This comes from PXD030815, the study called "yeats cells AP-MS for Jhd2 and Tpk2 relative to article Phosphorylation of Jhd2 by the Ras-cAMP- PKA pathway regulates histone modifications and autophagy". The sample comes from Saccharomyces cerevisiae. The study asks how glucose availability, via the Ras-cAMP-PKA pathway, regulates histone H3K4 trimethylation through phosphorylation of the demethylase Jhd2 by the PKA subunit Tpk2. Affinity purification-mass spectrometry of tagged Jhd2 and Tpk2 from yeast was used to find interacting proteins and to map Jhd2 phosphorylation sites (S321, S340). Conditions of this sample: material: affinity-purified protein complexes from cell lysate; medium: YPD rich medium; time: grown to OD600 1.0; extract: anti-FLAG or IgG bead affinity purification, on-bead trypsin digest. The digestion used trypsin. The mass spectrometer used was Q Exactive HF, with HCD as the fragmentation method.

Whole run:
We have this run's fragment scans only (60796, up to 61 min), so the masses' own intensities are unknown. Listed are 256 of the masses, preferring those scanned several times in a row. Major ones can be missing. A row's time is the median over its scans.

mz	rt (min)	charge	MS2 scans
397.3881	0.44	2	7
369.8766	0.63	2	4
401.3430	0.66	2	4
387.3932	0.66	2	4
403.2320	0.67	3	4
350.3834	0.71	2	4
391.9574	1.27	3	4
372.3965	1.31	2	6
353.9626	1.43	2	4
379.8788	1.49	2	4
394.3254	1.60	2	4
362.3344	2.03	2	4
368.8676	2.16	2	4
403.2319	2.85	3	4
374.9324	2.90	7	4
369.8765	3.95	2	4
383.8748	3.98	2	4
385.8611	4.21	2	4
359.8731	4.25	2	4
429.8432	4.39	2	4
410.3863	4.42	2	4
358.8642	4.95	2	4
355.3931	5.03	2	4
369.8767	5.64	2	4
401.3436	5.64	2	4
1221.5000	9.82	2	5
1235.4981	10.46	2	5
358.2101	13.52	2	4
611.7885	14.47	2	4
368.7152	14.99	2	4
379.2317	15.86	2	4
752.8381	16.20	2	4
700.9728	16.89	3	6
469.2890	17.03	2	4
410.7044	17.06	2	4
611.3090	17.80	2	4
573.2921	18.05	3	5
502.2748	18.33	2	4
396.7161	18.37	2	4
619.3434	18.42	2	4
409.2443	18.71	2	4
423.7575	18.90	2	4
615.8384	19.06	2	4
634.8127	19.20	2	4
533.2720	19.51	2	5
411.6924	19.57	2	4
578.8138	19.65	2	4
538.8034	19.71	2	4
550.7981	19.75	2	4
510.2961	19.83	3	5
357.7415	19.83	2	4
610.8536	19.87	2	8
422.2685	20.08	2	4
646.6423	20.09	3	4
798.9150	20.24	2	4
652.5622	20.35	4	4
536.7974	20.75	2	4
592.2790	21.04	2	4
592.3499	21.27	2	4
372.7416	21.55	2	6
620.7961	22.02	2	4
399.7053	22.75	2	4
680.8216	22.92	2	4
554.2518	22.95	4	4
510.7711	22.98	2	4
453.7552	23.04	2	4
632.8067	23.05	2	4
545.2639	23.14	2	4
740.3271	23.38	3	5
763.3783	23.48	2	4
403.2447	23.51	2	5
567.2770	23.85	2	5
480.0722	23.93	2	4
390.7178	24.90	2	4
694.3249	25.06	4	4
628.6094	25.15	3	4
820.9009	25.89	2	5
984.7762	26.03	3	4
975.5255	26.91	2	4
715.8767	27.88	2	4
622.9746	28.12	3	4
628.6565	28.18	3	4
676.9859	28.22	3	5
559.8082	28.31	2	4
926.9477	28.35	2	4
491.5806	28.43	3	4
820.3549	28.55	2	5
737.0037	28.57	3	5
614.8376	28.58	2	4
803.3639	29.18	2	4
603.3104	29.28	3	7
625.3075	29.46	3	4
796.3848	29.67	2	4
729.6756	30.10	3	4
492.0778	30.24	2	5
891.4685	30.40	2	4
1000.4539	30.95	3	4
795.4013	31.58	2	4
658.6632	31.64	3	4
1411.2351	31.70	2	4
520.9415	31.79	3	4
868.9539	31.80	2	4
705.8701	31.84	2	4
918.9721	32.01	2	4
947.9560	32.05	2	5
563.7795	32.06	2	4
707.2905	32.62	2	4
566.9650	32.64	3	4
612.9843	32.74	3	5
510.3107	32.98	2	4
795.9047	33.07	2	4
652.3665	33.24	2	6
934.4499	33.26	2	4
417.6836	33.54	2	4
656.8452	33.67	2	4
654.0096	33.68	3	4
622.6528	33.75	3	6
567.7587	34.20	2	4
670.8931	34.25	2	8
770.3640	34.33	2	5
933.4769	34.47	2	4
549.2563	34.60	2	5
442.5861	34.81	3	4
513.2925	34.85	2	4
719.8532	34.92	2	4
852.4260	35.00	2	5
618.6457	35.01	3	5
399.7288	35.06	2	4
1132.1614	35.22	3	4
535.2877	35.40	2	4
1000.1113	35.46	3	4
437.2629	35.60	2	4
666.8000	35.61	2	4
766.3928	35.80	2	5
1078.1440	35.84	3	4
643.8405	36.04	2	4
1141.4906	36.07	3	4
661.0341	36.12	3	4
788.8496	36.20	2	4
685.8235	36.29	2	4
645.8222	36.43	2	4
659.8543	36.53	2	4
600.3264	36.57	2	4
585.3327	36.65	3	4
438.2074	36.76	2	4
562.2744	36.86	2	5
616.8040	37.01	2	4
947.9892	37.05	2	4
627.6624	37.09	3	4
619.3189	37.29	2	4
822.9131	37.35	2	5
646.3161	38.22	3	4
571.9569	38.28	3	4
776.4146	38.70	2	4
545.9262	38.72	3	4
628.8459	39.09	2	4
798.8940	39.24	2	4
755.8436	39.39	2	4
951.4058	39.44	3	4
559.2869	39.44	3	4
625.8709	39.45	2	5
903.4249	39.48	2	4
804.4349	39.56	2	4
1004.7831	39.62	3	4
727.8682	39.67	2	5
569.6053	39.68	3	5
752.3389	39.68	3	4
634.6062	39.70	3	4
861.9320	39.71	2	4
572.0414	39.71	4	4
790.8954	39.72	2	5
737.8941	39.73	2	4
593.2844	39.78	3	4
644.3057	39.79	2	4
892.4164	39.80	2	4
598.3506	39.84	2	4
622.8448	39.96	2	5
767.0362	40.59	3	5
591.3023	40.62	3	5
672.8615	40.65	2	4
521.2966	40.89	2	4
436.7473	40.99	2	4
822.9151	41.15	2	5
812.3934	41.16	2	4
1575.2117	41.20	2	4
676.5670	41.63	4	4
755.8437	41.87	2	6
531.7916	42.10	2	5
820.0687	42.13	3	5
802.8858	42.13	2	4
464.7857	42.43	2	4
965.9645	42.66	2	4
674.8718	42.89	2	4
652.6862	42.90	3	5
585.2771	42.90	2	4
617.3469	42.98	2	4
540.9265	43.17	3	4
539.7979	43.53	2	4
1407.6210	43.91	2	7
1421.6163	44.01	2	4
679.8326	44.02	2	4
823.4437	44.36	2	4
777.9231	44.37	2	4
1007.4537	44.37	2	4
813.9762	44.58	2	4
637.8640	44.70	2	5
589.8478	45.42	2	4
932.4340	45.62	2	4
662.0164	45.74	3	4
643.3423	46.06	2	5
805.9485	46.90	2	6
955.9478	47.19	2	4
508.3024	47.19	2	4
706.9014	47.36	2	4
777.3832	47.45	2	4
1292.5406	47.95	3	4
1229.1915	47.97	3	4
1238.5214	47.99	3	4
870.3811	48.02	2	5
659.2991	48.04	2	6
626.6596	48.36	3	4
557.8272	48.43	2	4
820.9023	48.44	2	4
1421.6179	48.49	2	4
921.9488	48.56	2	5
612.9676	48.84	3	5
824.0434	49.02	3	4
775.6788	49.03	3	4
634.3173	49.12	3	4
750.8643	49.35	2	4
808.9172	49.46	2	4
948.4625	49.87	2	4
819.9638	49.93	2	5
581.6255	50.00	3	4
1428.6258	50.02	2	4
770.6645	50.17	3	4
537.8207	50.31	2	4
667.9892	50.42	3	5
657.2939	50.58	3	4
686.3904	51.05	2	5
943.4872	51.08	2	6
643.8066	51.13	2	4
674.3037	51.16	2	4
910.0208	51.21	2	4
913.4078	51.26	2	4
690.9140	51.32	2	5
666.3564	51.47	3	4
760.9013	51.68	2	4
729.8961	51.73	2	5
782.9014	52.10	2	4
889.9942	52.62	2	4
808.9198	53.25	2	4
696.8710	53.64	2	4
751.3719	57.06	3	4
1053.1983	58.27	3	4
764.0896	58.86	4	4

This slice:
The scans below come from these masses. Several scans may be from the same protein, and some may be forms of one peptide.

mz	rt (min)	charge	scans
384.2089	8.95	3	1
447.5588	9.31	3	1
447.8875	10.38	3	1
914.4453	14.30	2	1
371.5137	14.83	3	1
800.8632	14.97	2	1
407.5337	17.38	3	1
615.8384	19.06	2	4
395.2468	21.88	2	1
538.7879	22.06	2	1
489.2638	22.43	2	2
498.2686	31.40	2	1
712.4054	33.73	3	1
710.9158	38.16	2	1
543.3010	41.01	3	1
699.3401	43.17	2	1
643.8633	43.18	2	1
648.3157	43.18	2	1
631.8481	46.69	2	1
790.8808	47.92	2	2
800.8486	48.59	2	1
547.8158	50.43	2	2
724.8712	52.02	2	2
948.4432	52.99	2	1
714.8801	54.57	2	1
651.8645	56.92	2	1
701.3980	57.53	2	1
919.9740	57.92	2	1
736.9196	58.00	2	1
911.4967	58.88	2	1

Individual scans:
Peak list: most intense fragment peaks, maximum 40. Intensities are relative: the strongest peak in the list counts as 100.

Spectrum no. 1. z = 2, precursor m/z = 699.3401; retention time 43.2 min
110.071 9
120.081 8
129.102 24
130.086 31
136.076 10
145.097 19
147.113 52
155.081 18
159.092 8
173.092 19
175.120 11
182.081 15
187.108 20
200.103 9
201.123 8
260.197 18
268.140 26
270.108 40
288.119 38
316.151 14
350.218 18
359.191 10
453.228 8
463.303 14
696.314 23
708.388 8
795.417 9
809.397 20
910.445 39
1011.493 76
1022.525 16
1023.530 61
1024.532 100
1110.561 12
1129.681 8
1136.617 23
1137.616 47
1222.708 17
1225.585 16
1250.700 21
Peaks accounted for:
120.08	Imm-F
145.10	a2
155.08	b2-H2O
173.09	b2
175.12	y1
270.11	b3-H2O
288.12	b3
316.15	int(TDV)
453.23	y3
696.31	y5
809.40	y6
910.45	y7
1011.49	y8
1110.56	y9
1225.59	y10
Rank 1: ATDVTTLNEMFR, very strong

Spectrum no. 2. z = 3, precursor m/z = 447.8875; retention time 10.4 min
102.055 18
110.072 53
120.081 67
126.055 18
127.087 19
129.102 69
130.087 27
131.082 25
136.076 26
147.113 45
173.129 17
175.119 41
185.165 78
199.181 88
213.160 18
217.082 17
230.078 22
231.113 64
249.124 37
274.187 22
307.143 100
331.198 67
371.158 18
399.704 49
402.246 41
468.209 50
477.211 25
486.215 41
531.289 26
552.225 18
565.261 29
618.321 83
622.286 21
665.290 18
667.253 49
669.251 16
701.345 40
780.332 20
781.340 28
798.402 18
Peaks accounted for:
110.07	Imm-H
129.10	y1-H2O
130.09	y1-NH3
147.11	y1
185.17	a2
213.16	b2
307.14	y2
371.16	int(SAPN(deam))
477.21	y8-H2O++
486.22	y8++
622.29	y5
665.29	int(PN(deam)HTVD)
Rank 1: VLSAPN(deam)HTVDC(cam)K, strong

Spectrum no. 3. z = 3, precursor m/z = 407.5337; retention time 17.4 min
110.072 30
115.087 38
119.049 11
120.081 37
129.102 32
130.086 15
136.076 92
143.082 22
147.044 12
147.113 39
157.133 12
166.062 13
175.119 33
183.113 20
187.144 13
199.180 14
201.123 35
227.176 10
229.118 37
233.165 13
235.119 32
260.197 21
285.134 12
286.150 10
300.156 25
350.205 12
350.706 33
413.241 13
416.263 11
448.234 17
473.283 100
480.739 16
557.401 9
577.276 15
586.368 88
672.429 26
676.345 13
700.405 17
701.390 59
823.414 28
Peaks accounted for:
110.07	Imm-H
120.08	Imm-F
136.08	Imm-Y
175.12	y1
448.23	y3
480.74	y7++
577.28	y4
676.35	y5
823.41	y6
Rank 1: YPHFVEC(cam)LR, very strong

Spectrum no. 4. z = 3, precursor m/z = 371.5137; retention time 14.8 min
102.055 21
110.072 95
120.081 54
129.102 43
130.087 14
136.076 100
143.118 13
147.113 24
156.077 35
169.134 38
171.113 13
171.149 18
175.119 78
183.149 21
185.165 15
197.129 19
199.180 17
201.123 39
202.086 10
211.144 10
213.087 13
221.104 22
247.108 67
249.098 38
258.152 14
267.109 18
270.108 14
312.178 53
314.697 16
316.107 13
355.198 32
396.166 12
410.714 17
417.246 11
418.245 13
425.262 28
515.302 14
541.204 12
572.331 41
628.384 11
Peaks accounted for:
102.06	Imm-E
110.07	Imm-H
120.08	Imm-F
136.08	Imm-Y
175.12	y1
247.11	a2
249.10	int(EH-H2O)
267.11	int(EH)
312.18	y2
355.20	y5++
410.71	y6-H2O++
425.26	y3
541.20	b4
572.33	y4
Rank 1: (pyro)-QYEHFIHR, very strong

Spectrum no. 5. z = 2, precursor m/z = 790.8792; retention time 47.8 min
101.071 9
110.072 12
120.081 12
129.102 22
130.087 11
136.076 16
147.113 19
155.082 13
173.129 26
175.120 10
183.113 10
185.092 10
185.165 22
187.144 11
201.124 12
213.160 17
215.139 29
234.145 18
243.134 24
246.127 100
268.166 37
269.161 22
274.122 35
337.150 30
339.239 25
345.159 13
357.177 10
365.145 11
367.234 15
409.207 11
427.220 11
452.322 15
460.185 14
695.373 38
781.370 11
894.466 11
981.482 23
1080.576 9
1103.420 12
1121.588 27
Peaks accounted for:
120.08	Imm-F
175.12	y1
185.09	a2
781.37	precursor-H2O++
894.47	y8
981.48	y9
1080.58	y10
Rank 1: DPTGEVSFSIGESVR picked at isotope +1, weak

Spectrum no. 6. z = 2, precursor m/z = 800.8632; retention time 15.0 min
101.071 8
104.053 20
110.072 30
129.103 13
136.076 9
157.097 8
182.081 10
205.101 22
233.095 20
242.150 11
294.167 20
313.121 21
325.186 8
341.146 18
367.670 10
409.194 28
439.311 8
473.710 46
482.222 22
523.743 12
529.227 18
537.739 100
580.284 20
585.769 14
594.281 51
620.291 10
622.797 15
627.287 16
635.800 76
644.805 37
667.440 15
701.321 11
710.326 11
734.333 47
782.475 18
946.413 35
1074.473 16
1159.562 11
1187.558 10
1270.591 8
Peaks accounted for:
101.07	Imm-Q
104.05	Imm-M
110.07	Imm-H
136.08	Imm-Y
182.08	y1
205.10	int(TM-CO)
233.10	int(TM)
242.15	int(QL)
294.17	b2
313.12	y2
341.15	int(PDQ)
367.67	b6++
409.19	b3
473.71	b8++
529.23	b9-NH3++
537.74	b9++
585.77	b10-NH3++
594.28	b10++
620.29	b5
635.80	b11-H2O++
644.81	b11++
701.32	b12-H2O++
710.33	b12++
734.33	b6
946.41	b8
1074.47	b9
1159.56	a10
1187.56	b10
1270.59	b11-H2O
Rank 1: HRDPNNPDQLTMY, very strong

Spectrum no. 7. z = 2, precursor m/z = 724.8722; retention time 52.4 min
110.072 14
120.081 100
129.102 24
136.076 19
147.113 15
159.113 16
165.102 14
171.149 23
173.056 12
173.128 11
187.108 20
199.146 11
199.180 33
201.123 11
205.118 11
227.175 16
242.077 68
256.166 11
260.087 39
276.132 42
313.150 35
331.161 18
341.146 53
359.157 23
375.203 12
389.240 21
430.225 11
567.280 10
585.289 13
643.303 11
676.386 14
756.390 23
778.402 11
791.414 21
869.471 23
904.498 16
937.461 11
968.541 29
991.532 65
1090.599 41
Peaks accounted for:
129.10	y1-H2O
147.11	y1
173.06	b2
242.08	b3-H2O
260.09	b3
331.16	a4
341.15	b4-H2O
359.16	b4
389.24	y3
676.39	y6
791.41	y7
904.50	y8
991.53	y9
1090.60	y10
Rank 1: N(deam)GSVVSIDTSVLEK, strong

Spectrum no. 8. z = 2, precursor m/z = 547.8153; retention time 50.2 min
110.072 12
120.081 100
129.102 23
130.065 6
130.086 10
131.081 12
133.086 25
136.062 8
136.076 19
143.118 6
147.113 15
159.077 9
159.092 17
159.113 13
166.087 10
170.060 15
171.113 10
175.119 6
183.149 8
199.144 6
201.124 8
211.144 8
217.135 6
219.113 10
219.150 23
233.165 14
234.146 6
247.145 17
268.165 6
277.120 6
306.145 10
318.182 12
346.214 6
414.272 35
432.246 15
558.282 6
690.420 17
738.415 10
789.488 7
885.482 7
Peaks accounted for:
120.08	Imm-F
129.10	y1-H2O
130.09	y1-NH3
131.08	a2
136.08	Imm-Y
143.12	int(GL-CO)
147.11	y1
159.08	b2
171.11	int(GL)
183.15	int(LP-CO)
211.14	int(LP)
219.11	int(AF)
219.15	int(FV-CO)
247.15	int(FV)
268.17	int(LPG)
306.15	b3
318.18	int(AFV)
414.27	y4
690.42	y6
789.49	y7
Rank 1: SAFVYLPGLK, very strong

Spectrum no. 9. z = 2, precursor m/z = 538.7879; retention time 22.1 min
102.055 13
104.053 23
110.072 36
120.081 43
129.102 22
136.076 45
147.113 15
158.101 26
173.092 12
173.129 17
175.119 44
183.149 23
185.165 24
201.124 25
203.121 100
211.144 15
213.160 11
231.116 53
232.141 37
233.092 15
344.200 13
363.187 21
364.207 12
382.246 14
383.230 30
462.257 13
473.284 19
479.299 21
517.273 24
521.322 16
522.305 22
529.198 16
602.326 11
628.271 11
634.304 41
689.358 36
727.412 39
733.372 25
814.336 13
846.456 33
Peaks accounted for:
104.05	Imm-M
129.10	y1-H2O
147.11	y1
203.12	a2
231.12	b2
344.20	b3
363.19	y3
462.26	y4
634.30	y6
733.37	y7
846.46	y8
Rank 1: MVLVGDVTDK, very strong

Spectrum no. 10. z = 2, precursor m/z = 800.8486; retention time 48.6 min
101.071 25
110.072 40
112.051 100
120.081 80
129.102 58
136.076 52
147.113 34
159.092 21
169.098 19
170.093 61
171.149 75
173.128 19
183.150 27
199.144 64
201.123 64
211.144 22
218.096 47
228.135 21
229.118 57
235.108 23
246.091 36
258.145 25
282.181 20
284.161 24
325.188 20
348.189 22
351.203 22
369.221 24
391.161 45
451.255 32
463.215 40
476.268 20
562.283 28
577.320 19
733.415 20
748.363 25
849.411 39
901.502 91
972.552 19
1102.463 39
Peaks accounted for:
129.10	y1-H2O
136.08	Imm-Y
147.11	y1
159.09	Imm-W
218.10	a2
246.09	b2
348.19	y3
463.22	y4
562.28	y5
748.36	y6
849.41	y7
Rank 1: NMEDYVTWVDNSK, very strong

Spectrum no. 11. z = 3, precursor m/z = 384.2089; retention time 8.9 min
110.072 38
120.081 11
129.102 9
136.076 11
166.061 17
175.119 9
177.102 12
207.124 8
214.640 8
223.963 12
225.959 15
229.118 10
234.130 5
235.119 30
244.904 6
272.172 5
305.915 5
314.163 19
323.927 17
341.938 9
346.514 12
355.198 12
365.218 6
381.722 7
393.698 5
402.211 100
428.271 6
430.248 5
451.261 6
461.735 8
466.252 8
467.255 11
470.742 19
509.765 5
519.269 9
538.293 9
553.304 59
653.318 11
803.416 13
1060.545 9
Peaks accounted for:
110.07	Imm-H
136.08	Imm-Y
175.12	y1
207.12	int(PH-CO)
214.64	y3++
235.12	int(PH)
272.17	y2
314.16	y7+++
346.51	y8+++
393.70	y6-NH3++
402.21	y6++
428.27	y3
461.74	y7-H2O++
470.74	y7++
519.27	y8++
803.42	y6
Rank 1: LPHPYDRPR, very strong

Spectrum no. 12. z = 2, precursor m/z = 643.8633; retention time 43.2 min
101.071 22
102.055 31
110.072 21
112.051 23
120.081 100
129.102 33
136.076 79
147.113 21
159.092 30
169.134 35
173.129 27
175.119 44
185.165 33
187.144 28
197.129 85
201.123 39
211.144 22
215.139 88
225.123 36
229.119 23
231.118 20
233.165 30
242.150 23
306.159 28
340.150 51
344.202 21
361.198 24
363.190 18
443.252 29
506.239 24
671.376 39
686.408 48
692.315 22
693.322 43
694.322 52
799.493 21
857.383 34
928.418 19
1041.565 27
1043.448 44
Peaks accounted for:
102.06	Imm-E
129.10	y1-H2O
147.11	y1
363.19	y3
686.41	y6
799.49	y7
Rank 1: SGETIIPIITDK, moderate

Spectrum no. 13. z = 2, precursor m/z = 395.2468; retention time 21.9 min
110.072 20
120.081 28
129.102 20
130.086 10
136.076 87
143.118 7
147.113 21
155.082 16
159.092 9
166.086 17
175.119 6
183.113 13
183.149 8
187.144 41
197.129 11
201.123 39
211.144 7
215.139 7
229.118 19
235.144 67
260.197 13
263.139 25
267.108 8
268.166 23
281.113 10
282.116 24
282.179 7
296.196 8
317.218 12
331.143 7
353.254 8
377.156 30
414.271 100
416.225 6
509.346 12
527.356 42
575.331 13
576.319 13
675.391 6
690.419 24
Relative to scan 8, this peptide measures about 305.14 Da lighter. The peaks in common include that scan's y1, y4 and y6.
Peaks accounted for:
129.10	y1-H2O
130.09	y1-NH3
136.08	Imm-Y
147.11	y1
155.08	int(PG)
183.15	int(LP-CO)
211.14	int(LP)
235.14	a2
260.20	y2
263.14	b2
268.17	int(LPG)
317.22	y3
414.27	y4
527.36	y5
690.42	y6
Rank 1: VYLPGLK, very strong

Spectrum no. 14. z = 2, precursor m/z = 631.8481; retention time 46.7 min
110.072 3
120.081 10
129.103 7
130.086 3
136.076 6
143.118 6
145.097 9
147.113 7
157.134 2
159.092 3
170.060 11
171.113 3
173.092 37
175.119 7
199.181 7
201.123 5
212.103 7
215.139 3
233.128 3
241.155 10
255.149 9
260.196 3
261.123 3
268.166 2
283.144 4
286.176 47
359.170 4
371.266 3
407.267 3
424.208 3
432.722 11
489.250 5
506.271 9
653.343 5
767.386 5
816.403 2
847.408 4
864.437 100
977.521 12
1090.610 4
Peaks accounted for:
120.08	Imm-F
136.08	Imm-Y
145.10	a2
173.09	b2
175.12	y1
212.10	int(PN)
233.13	int(PY-CO)
261.12	int(PY)
268.17	b3-H2O
286.18	b3
359.17	int(PNF)
424.21	y7-NH3++
432.72	y7++
489.25	y4-NH3
506.27	y4
653.34	y5
767.39	y6
847.41	y7-NH3
864.44	y7
977.52	y8
1090.61	y9
Rank 1: TAIIPNFPYAR, very strong

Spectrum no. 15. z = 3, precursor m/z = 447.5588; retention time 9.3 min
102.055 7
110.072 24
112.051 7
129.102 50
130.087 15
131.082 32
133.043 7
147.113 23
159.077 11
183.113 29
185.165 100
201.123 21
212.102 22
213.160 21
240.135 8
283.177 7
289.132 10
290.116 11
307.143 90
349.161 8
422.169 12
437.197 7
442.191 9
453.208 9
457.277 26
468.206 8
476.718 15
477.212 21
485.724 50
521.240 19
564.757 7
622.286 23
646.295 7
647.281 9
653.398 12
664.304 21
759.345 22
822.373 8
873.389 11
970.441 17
Against scan 2, this peptide measures about 0.99 Da lighter. Shared peaks include that scan's b2, y1, y2 and y5. Moved by the same mass, divided by the ion's charge: scan 2's y8++ to 485.72.
Peaks accounted for:
110.07	Imm-H
129.10	y1-H2O
130.09	y1-NH3
131.08	int(SA-CO)
133.04	Imm-C(cam)
147.11	y1
159.08	int(SA)
183.11	int(LS-H2O)
185.17	a2
201.12	int(LS)
212.10	int(PN)
213.16	b2
289.13	y2-H2O
290.12	y2-NH3
307.14	y2
349.16	int(PNH)
422.17	y3
437.20	y7++
453.21	int(HTVD)
476.72	y8-H2O++
477.21	y8-NH3++
485.72	y8++
521.24	y4
564.76	y10++
622.29	y5
664.30	int(PNHTVD)
759.35	y6
873.39	y7
970.44	y8
Rank 1: VLSAPNHTVDC(cam)K, very strong

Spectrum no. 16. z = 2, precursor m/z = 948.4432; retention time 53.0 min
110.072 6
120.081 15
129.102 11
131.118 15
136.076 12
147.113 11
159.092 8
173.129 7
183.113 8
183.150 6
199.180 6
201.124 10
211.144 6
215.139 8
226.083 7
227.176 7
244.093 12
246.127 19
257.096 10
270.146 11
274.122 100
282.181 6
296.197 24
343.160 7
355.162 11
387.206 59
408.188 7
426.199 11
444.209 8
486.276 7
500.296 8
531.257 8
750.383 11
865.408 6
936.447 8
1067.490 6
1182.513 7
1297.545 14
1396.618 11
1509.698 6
Peaks accounted for:
129.10	y1-H2O
147.11	y1
199.18	int(II-CO)
201.12	y2-NH3
215.14	int(TL)
227.18	int(II)
246.13	a2
274.12	b2
387.21	b3
486.28	int(C(cam)IIV)
500.30	b4
750.38	y7
865.41	y8
936.45	y9
1067.49	y10
1182.51	y11
1297.55	y12
1396.62	y13
1509.70	y14
Rank 1: IC(cam)IIVDDMADTC(cam)GTLAK, strong

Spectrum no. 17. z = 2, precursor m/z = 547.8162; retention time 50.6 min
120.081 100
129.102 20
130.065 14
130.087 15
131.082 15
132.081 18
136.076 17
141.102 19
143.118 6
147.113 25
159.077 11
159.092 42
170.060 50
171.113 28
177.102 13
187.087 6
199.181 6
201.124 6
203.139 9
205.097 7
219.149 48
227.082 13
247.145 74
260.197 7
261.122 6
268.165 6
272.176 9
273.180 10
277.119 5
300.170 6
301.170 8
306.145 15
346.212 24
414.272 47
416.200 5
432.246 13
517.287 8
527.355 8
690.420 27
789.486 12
The same precursor as scan 8 and at about the same time. Recurring here: scan 8's b2, b3, y1, y4, y6 and y7.
Peaks accounted for:
120.08	Imm-F
129.10	y1-H2O
130.09	y1-NH3
131.08	a2
136.08	Imm-Y
147.11	y1
159.08	b2
260.20	y2
268.17	int(LPG)
306.15	b3
414.27	y4
527.36	y5
690.42	y6
789.49	y7
Rank 1: SAFVYLPGLK, very strong

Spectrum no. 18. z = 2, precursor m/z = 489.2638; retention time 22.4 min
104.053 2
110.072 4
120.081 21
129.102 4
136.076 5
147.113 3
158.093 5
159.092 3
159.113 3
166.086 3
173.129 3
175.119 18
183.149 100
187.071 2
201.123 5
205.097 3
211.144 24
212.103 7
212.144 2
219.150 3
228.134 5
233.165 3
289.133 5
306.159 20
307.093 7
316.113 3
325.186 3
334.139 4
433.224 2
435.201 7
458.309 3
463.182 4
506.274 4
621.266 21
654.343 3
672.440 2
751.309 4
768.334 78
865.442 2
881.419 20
Peaks accounted for:
120.08	Imm-F
136.08	Imm-Y
158.09	y1-NH3
175.12	y1
183.15	a2
211.14	b2
212.10	int(PN)
325.19	b3
506.27	y4
Rank 1: IPNFPYAR, strong

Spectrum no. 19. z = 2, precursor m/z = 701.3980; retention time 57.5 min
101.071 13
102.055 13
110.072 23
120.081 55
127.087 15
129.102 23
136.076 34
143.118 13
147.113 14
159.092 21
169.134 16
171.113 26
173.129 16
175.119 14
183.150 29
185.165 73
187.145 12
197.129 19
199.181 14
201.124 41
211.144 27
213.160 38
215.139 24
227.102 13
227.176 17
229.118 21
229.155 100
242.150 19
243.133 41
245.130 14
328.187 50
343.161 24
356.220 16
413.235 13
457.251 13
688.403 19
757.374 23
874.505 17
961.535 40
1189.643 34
Peaks accounted for:
102.06	Imm-E
175.12	y1
185.17	a2
213.16	b2
328.19	b3
688.40	y6
874.51	y8
961.54	y9
1189.64	y11
Rank 1: VIDISSVLAESIR, very strong

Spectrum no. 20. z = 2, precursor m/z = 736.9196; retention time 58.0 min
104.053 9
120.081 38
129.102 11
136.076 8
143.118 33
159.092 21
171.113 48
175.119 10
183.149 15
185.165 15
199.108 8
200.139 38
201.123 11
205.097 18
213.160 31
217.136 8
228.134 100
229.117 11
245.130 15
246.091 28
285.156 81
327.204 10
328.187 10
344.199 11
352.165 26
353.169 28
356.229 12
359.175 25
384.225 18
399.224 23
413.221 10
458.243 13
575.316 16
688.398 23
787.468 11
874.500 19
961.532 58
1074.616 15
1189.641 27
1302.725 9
Relative to scan 19, this peptide measures about 71.04 Da heavier. The peaks in common include that scan's y1, y6, y8, y9 and y11. Shifted by that mass: scan 19's b3 to 399.22 (b4 here).
Peaks accounted for:
143.12	a2
171.11	b2
175.12	y1
328.19	int(VID)
399.22	b4
575.32	y5
688.40	y6
787.47	y7
874.50	y8
961.53	y9
1074.62	y10
1189.64	y11
1302.73	y12
Rank 1: AVIDISSVLAESIR, very strong

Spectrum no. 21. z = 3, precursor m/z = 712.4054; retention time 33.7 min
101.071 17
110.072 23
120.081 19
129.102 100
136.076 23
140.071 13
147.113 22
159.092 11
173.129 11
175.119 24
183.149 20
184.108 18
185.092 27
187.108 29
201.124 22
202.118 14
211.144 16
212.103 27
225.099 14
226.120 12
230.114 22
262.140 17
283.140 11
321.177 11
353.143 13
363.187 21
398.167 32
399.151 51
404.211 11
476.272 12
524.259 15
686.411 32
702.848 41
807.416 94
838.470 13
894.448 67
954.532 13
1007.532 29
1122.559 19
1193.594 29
Peaks accounted for:
110.07	Imm-H
129.10	y1-H2O
147.11	y1
211.14	b2-NH3
262.14	y2
363.19	y3
476.27	y4
686.41	y6
954.53	y18++
Rank 1: KVTVIGGHSGE(cam)TIIPIITDK, very weak; alternatively KVTVIGGH(cam)SGETIIPIITDK, very weak

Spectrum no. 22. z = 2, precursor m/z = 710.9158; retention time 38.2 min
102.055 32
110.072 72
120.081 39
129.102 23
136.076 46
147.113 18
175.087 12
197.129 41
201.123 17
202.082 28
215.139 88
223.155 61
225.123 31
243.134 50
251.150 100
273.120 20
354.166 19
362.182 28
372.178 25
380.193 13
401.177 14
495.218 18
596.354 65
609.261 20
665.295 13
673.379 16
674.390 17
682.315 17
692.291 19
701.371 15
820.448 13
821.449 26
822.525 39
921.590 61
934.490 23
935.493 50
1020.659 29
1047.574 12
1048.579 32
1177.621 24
Peaks accounted for:
202.08	b2
273.12	b3
401.18	b4
596.35	y6
822.53	y8
921.59	y9
1020.66	y10
Rank 1: SNAQVVLIPAGVPR, strong

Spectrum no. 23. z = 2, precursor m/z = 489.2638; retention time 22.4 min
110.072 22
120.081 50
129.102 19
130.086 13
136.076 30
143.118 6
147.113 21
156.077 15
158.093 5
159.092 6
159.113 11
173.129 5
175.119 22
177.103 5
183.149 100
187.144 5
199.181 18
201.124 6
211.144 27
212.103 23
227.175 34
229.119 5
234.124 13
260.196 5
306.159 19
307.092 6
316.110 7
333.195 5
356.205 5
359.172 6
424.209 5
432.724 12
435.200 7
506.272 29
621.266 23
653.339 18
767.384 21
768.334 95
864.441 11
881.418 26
The same precursor as scan 18 and at about the same time. Recurring here: that scan's b2, y1 and y4.
Peaks accounted for:
120.08	Imm-F
136.08	Imm-Y
158.09	y1-NH3
175.12	y1
183.15	a2
211.14	b2
212.10	int(PN)
359.17	int(PNF)
424.21	y7-NH3++
432.72	y7++
506.27	y4
653.34	y5
767.38	y6
864.44	y7
Rank 1: IPNFPYAR, very strong

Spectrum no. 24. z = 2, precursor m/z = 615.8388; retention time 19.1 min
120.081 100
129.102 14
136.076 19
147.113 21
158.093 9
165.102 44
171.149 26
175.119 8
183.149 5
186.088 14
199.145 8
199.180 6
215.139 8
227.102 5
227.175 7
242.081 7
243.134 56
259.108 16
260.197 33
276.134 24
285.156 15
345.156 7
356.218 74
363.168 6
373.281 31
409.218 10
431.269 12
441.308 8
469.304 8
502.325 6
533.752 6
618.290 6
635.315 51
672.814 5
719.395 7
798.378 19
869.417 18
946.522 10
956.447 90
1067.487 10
Peaks accounted for:
129.10	y1-H2O
147.11	y1
158.09	a2
186.09	b2
260.20	y2
285.16	b3
719.40	y7
946.52	y9
Rank 1: NAVVQGIDSSLK, strong

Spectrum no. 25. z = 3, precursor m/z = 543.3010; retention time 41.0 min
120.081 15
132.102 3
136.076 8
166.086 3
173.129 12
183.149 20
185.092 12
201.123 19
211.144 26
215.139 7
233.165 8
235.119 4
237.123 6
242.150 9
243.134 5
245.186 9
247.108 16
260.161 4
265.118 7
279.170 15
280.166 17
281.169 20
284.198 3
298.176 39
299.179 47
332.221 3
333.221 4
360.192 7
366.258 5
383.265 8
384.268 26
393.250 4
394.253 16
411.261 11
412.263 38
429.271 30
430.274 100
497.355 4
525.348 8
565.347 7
Peaks accounted for:
120.08	Imm-F
136.08	Imm-Y
201.12	y2-NH3
233.17	a2
565.35	y5
Rank 1: FLEGPYGVTVPHIAK, weak

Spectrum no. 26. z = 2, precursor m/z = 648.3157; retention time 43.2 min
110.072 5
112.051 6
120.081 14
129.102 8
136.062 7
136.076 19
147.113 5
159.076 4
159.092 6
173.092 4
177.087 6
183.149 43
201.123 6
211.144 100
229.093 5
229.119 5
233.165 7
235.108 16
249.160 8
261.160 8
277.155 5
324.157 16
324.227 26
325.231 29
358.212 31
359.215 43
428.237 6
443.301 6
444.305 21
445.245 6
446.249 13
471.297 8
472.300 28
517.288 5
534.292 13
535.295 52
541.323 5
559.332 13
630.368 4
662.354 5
Peaks accounted for:
129.10	y1-H2O
136.08	Imm-Y
147.11	y1
159.09	Imm-W
229.09	b2
662.35	y5
Rank 1: NNEYISWLEK, very weak

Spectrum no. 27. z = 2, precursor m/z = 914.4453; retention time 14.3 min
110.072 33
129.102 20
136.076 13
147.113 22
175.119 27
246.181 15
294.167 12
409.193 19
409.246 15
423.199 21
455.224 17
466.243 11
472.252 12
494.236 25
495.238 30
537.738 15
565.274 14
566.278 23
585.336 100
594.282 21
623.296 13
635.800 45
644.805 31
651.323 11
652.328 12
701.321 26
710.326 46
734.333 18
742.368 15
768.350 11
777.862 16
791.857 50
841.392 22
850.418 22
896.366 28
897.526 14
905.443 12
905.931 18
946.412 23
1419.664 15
Compared with scan 6, the neutral mass is about 227.16 Da heavier. Shared peaks include scan 6's b2, b3, b6, b8, b9++, b10++, b11++ and b12++. Moved by the same mass: scan 6's y1 to 409.25 (y3 here).
Peaks accounted for:
110.07	Imm-H
129.10	y1-H2O
136.08	Imm-Y
147.11	y1
246.18	y2
294.17	b2
409.19	b3
409.25	y3
423.20	int(PNNP)
537.74	b9++
594.28	b10++
635.80	b11-H2O++
644.81	b11++
701.32	b12-H2O++
710.33	b12++
734.33	b6
791.86	b13++
841.39	b14++
905.44	precursor-H2O++
905.93	precursor-NH3++
946.41	b8
Rank 1: HRDPNNPDQLTMYVK, very strong

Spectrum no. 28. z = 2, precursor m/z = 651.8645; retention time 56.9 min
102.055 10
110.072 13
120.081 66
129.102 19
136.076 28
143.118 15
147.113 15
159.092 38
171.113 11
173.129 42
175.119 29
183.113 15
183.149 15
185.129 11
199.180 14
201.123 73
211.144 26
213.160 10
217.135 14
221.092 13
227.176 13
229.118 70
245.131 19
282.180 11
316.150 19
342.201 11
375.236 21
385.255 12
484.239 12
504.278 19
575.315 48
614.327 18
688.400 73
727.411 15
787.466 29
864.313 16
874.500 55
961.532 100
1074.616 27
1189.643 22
Relative to scan 19, the neutral mass is about 99.07 Da lighter. The peaks in common include scan 19's y1, y6, y8, y9 and y11. Moved by the same mass: scan 19's b3 to 229.12 (b2 here).
Peaks accounted for:
102.06	Imm-E
175.12	y1
185.13	int(LA)
201.12	a2
213.16	int(VL)
229.12	b2
316.15	int(DIS)
342.20	b3
375.24	y3
504.28	y4
575.32	y5
688.40	y6
787.47	y7
874.50	y8
961.53	y9
1074.62	y10
1189.64	y11
Rank 1: IDISSVLAESIR, very strong

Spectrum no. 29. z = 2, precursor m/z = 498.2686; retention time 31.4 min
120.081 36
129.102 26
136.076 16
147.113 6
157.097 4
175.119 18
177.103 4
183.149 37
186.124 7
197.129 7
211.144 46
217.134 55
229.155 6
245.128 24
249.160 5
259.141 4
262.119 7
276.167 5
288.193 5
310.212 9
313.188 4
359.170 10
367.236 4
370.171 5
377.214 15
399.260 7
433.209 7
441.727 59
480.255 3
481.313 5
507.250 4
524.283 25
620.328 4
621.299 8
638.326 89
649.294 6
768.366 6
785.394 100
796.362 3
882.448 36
Peaks accounted for:
120.08	Imm-F
175.12	y1
183.15	a2
211.14	b2
217.13	int(PF-CO)
245.13	int(PF)
259.14	y2-NH3
262.12	int(FN)
276.17	y2
359.17	int(PFN)
377.21	y3
433.21	y7-NH3++
441.73	y7++
524.28	y4
621.30	y5-NH3
638.33	y5
768.37	y6-NH3
785.39	y6
882.45	y7
Rank 1: LPFNFTTR, very strong

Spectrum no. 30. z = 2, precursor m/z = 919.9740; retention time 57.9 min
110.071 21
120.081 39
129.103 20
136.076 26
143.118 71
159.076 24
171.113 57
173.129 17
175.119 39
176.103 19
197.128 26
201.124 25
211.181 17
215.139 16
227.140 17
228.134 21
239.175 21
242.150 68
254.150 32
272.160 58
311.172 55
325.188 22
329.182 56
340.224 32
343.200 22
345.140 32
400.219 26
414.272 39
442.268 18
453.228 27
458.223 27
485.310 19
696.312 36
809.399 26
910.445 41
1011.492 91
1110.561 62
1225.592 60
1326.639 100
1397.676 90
Relative to scan 1, the neutral mass is about 441.27 Da heavier. Shared peaks include that scan's y1, y3, y5, y6, y7, y8, y9 and y10.
Peaks accounted for:
120.08	Imm-F
143.12	a2
159.08	int(TG)
171.11	b2
173.13	int(VT-CO)
175.12	y1
197.13	int(IT-H2O)
201.12	int(VT)
215.14	int(IT)
228.13	int(LN)
242.15	int(GLA)
254.15	b3-H2O
272.16	b3
311.17	b4-H2O
329.18	b4
343.20	int(TGLA)
414.27	a5
442.27	b5
453.23	y3
458.22	int(TLNE)
696.31	y5
809.40	y6
910.45	y7
1011.49	y8
1110.56	y9
1225.59	y10
1326.64	y11
1397.68	y12
Rank 1: GITGLATDVTTLNEMFR, strong

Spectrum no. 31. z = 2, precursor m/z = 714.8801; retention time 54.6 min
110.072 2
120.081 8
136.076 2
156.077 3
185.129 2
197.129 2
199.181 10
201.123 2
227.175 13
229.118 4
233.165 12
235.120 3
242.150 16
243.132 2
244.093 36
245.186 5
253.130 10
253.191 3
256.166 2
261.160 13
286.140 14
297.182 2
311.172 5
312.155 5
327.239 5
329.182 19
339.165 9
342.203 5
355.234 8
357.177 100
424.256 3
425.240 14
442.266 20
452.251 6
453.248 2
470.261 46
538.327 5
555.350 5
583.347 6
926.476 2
Peaks accounted for:
110.07	Imm-H
120.08	Imm-F
136.08	Imm-Y
156.08	y1
233.17	a2
235.12	y2-H2O
253.13	y2
261.16	b2
453.25	y4
926.48	y9
Rank 1: IFLEGPYGVTVPH, moderate

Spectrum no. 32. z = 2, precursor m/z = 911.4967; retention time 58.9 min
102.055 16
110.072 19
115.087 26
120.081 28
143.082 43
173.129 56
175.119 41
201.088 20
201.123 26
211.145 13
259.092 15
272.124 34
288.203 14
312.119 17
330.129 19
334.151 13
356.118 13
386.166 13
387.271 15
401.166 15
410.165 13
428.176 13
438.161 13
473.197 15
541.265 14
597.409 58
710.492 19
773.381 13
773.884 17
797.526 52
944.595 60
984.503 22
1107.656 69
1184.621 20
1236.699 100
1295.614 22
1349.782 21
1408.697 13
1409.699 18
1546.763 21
Peaks accounted for:
102.06	Imm-E
120.08	Imm-F
173.13	int(SI-CO)
175.12	y1
201.12	int(SI)
211.15	int(LP)
272.12	b3
288.20	y2
386.17	b4
387.27	y3
473.20	b5
597.41	y5
710.49	y6
797.53	y7
944.60	y8
1107.66	y9
1236.70	y10
1349.78	y11
Rank 1: VGDNSIEYFSLPIVLR, strong

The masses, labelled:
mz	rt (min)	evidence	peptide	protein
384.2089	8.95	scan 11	LPHPYDRPR	FRE1
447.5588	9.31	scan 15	VLSAPNHTVDC(cam)K	FRE1
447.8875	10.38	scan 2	VLSAPN(deam)HTVDC(cam)K	FRE1
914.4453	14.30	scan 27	HRDPNNPDQLTMYVK	FRE1
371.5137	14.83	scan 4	(pyro)-QYEHFIHR	MDH3
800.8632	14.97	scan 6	HRDPNNPDQLTMY	FRE1
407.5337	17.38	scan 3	YPHFVEC(cam)LR	FRE1
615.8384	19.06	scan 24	NAVVQGIDSSLK	FRE1
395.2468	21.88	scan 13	VYLPGLK	MDH3
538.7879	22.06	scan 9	MVLVGDVTDK	PRS3
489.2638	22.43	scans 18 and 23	IPNFPYAR	PRS3 (or a close relative)
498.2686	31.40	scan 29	LPFNFTTR	FRE1
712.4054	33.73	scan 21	KVTVIGGHSGE(cam)TIIPIITDK (only a guess)	MDH3, if the peptide is right
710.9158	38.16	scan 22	SNAQVVLIPAGVPR	MDH3
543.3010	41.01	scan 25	FLEGPYGVTVPHIAK (uncertain)	FRE1, if the peptide is right
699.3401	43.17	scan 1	ATDVTTLNEMFR	PUP3
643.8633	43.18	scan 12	SGETIIPIITDK (uncertain)	MDH3, if the peptide is right
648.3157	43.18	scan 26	NNEYISWLEK (only a guess)	MAM33, if the peptide is right
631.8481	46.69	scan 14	TAIIPNFPYAR	PRS3
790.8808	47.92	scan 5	DPTGEVSFSIGESVR picked at isotope +1 (uncertain)	PRS3, if the peptide is right
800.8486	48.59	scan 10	NMEDYVTWVDNSK	IMP3
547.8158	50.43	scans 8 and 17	SAFVYLPGLK	MDH3
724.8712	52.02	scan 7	N(deam)GSVVSIDTSVLEK	MDH3
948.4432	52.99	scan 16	IC(cam)IIVDDMADTC(cam)GTLAK	PRS3
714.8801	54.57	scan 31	IFLEGPYGVTVPH (uncertain)	FRE1, if the peptide is right
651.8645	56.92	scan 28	IDISSVLAESIR	PRS3
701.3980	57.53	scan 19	VIDISSVLAESIR	PRS3
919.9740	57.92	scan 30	GITGLATDVTTLNEMFR	PUP3
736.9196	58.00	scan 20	AVIDISSVLAESIR	PRS3
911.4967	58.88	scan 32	VGDNSIEYFSLPIVLR	MDH3

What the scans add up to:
- Scans 1 and 30: 2 peptides of Proteasome subunit beta type-3 (PUP3, P25451). These scans cover residues 52-68 of its 205 residues.
- Scans 2, 3, 6, 11, 15, 24, 27 and 29: 7 peptides of Ferric/cupric reductase transmembrane component 1 (FRE1, P32791). These scans cover residues 206-213, 238-246, 471-485, 498-509, 543-551 and 663-674 of its 686 residues. Scans 25 and 31 may belong here too.
- Scans 4, 7, 8, 13, 17, 22 and 32: 6 peptides of Malate dehydrogenase, peroxisomal (MDH3, P32419). These scans cover residues 67-80, 208-215, 263-272 and 281-310 of its 343 residues. Scans 12 and 21 may belong here too.
- Scans 9, 14, 16, 18, 19, 20, 23 and 28: 7 peptides of Ribose-phosphate pyrophosphokinase 3 (PRS3, P38689). These scans cover residues 89-99, 207-233 and 290-303 of its 320 residues. 1 of the peptides could also come from a close relative. Scan 5 may belong here too.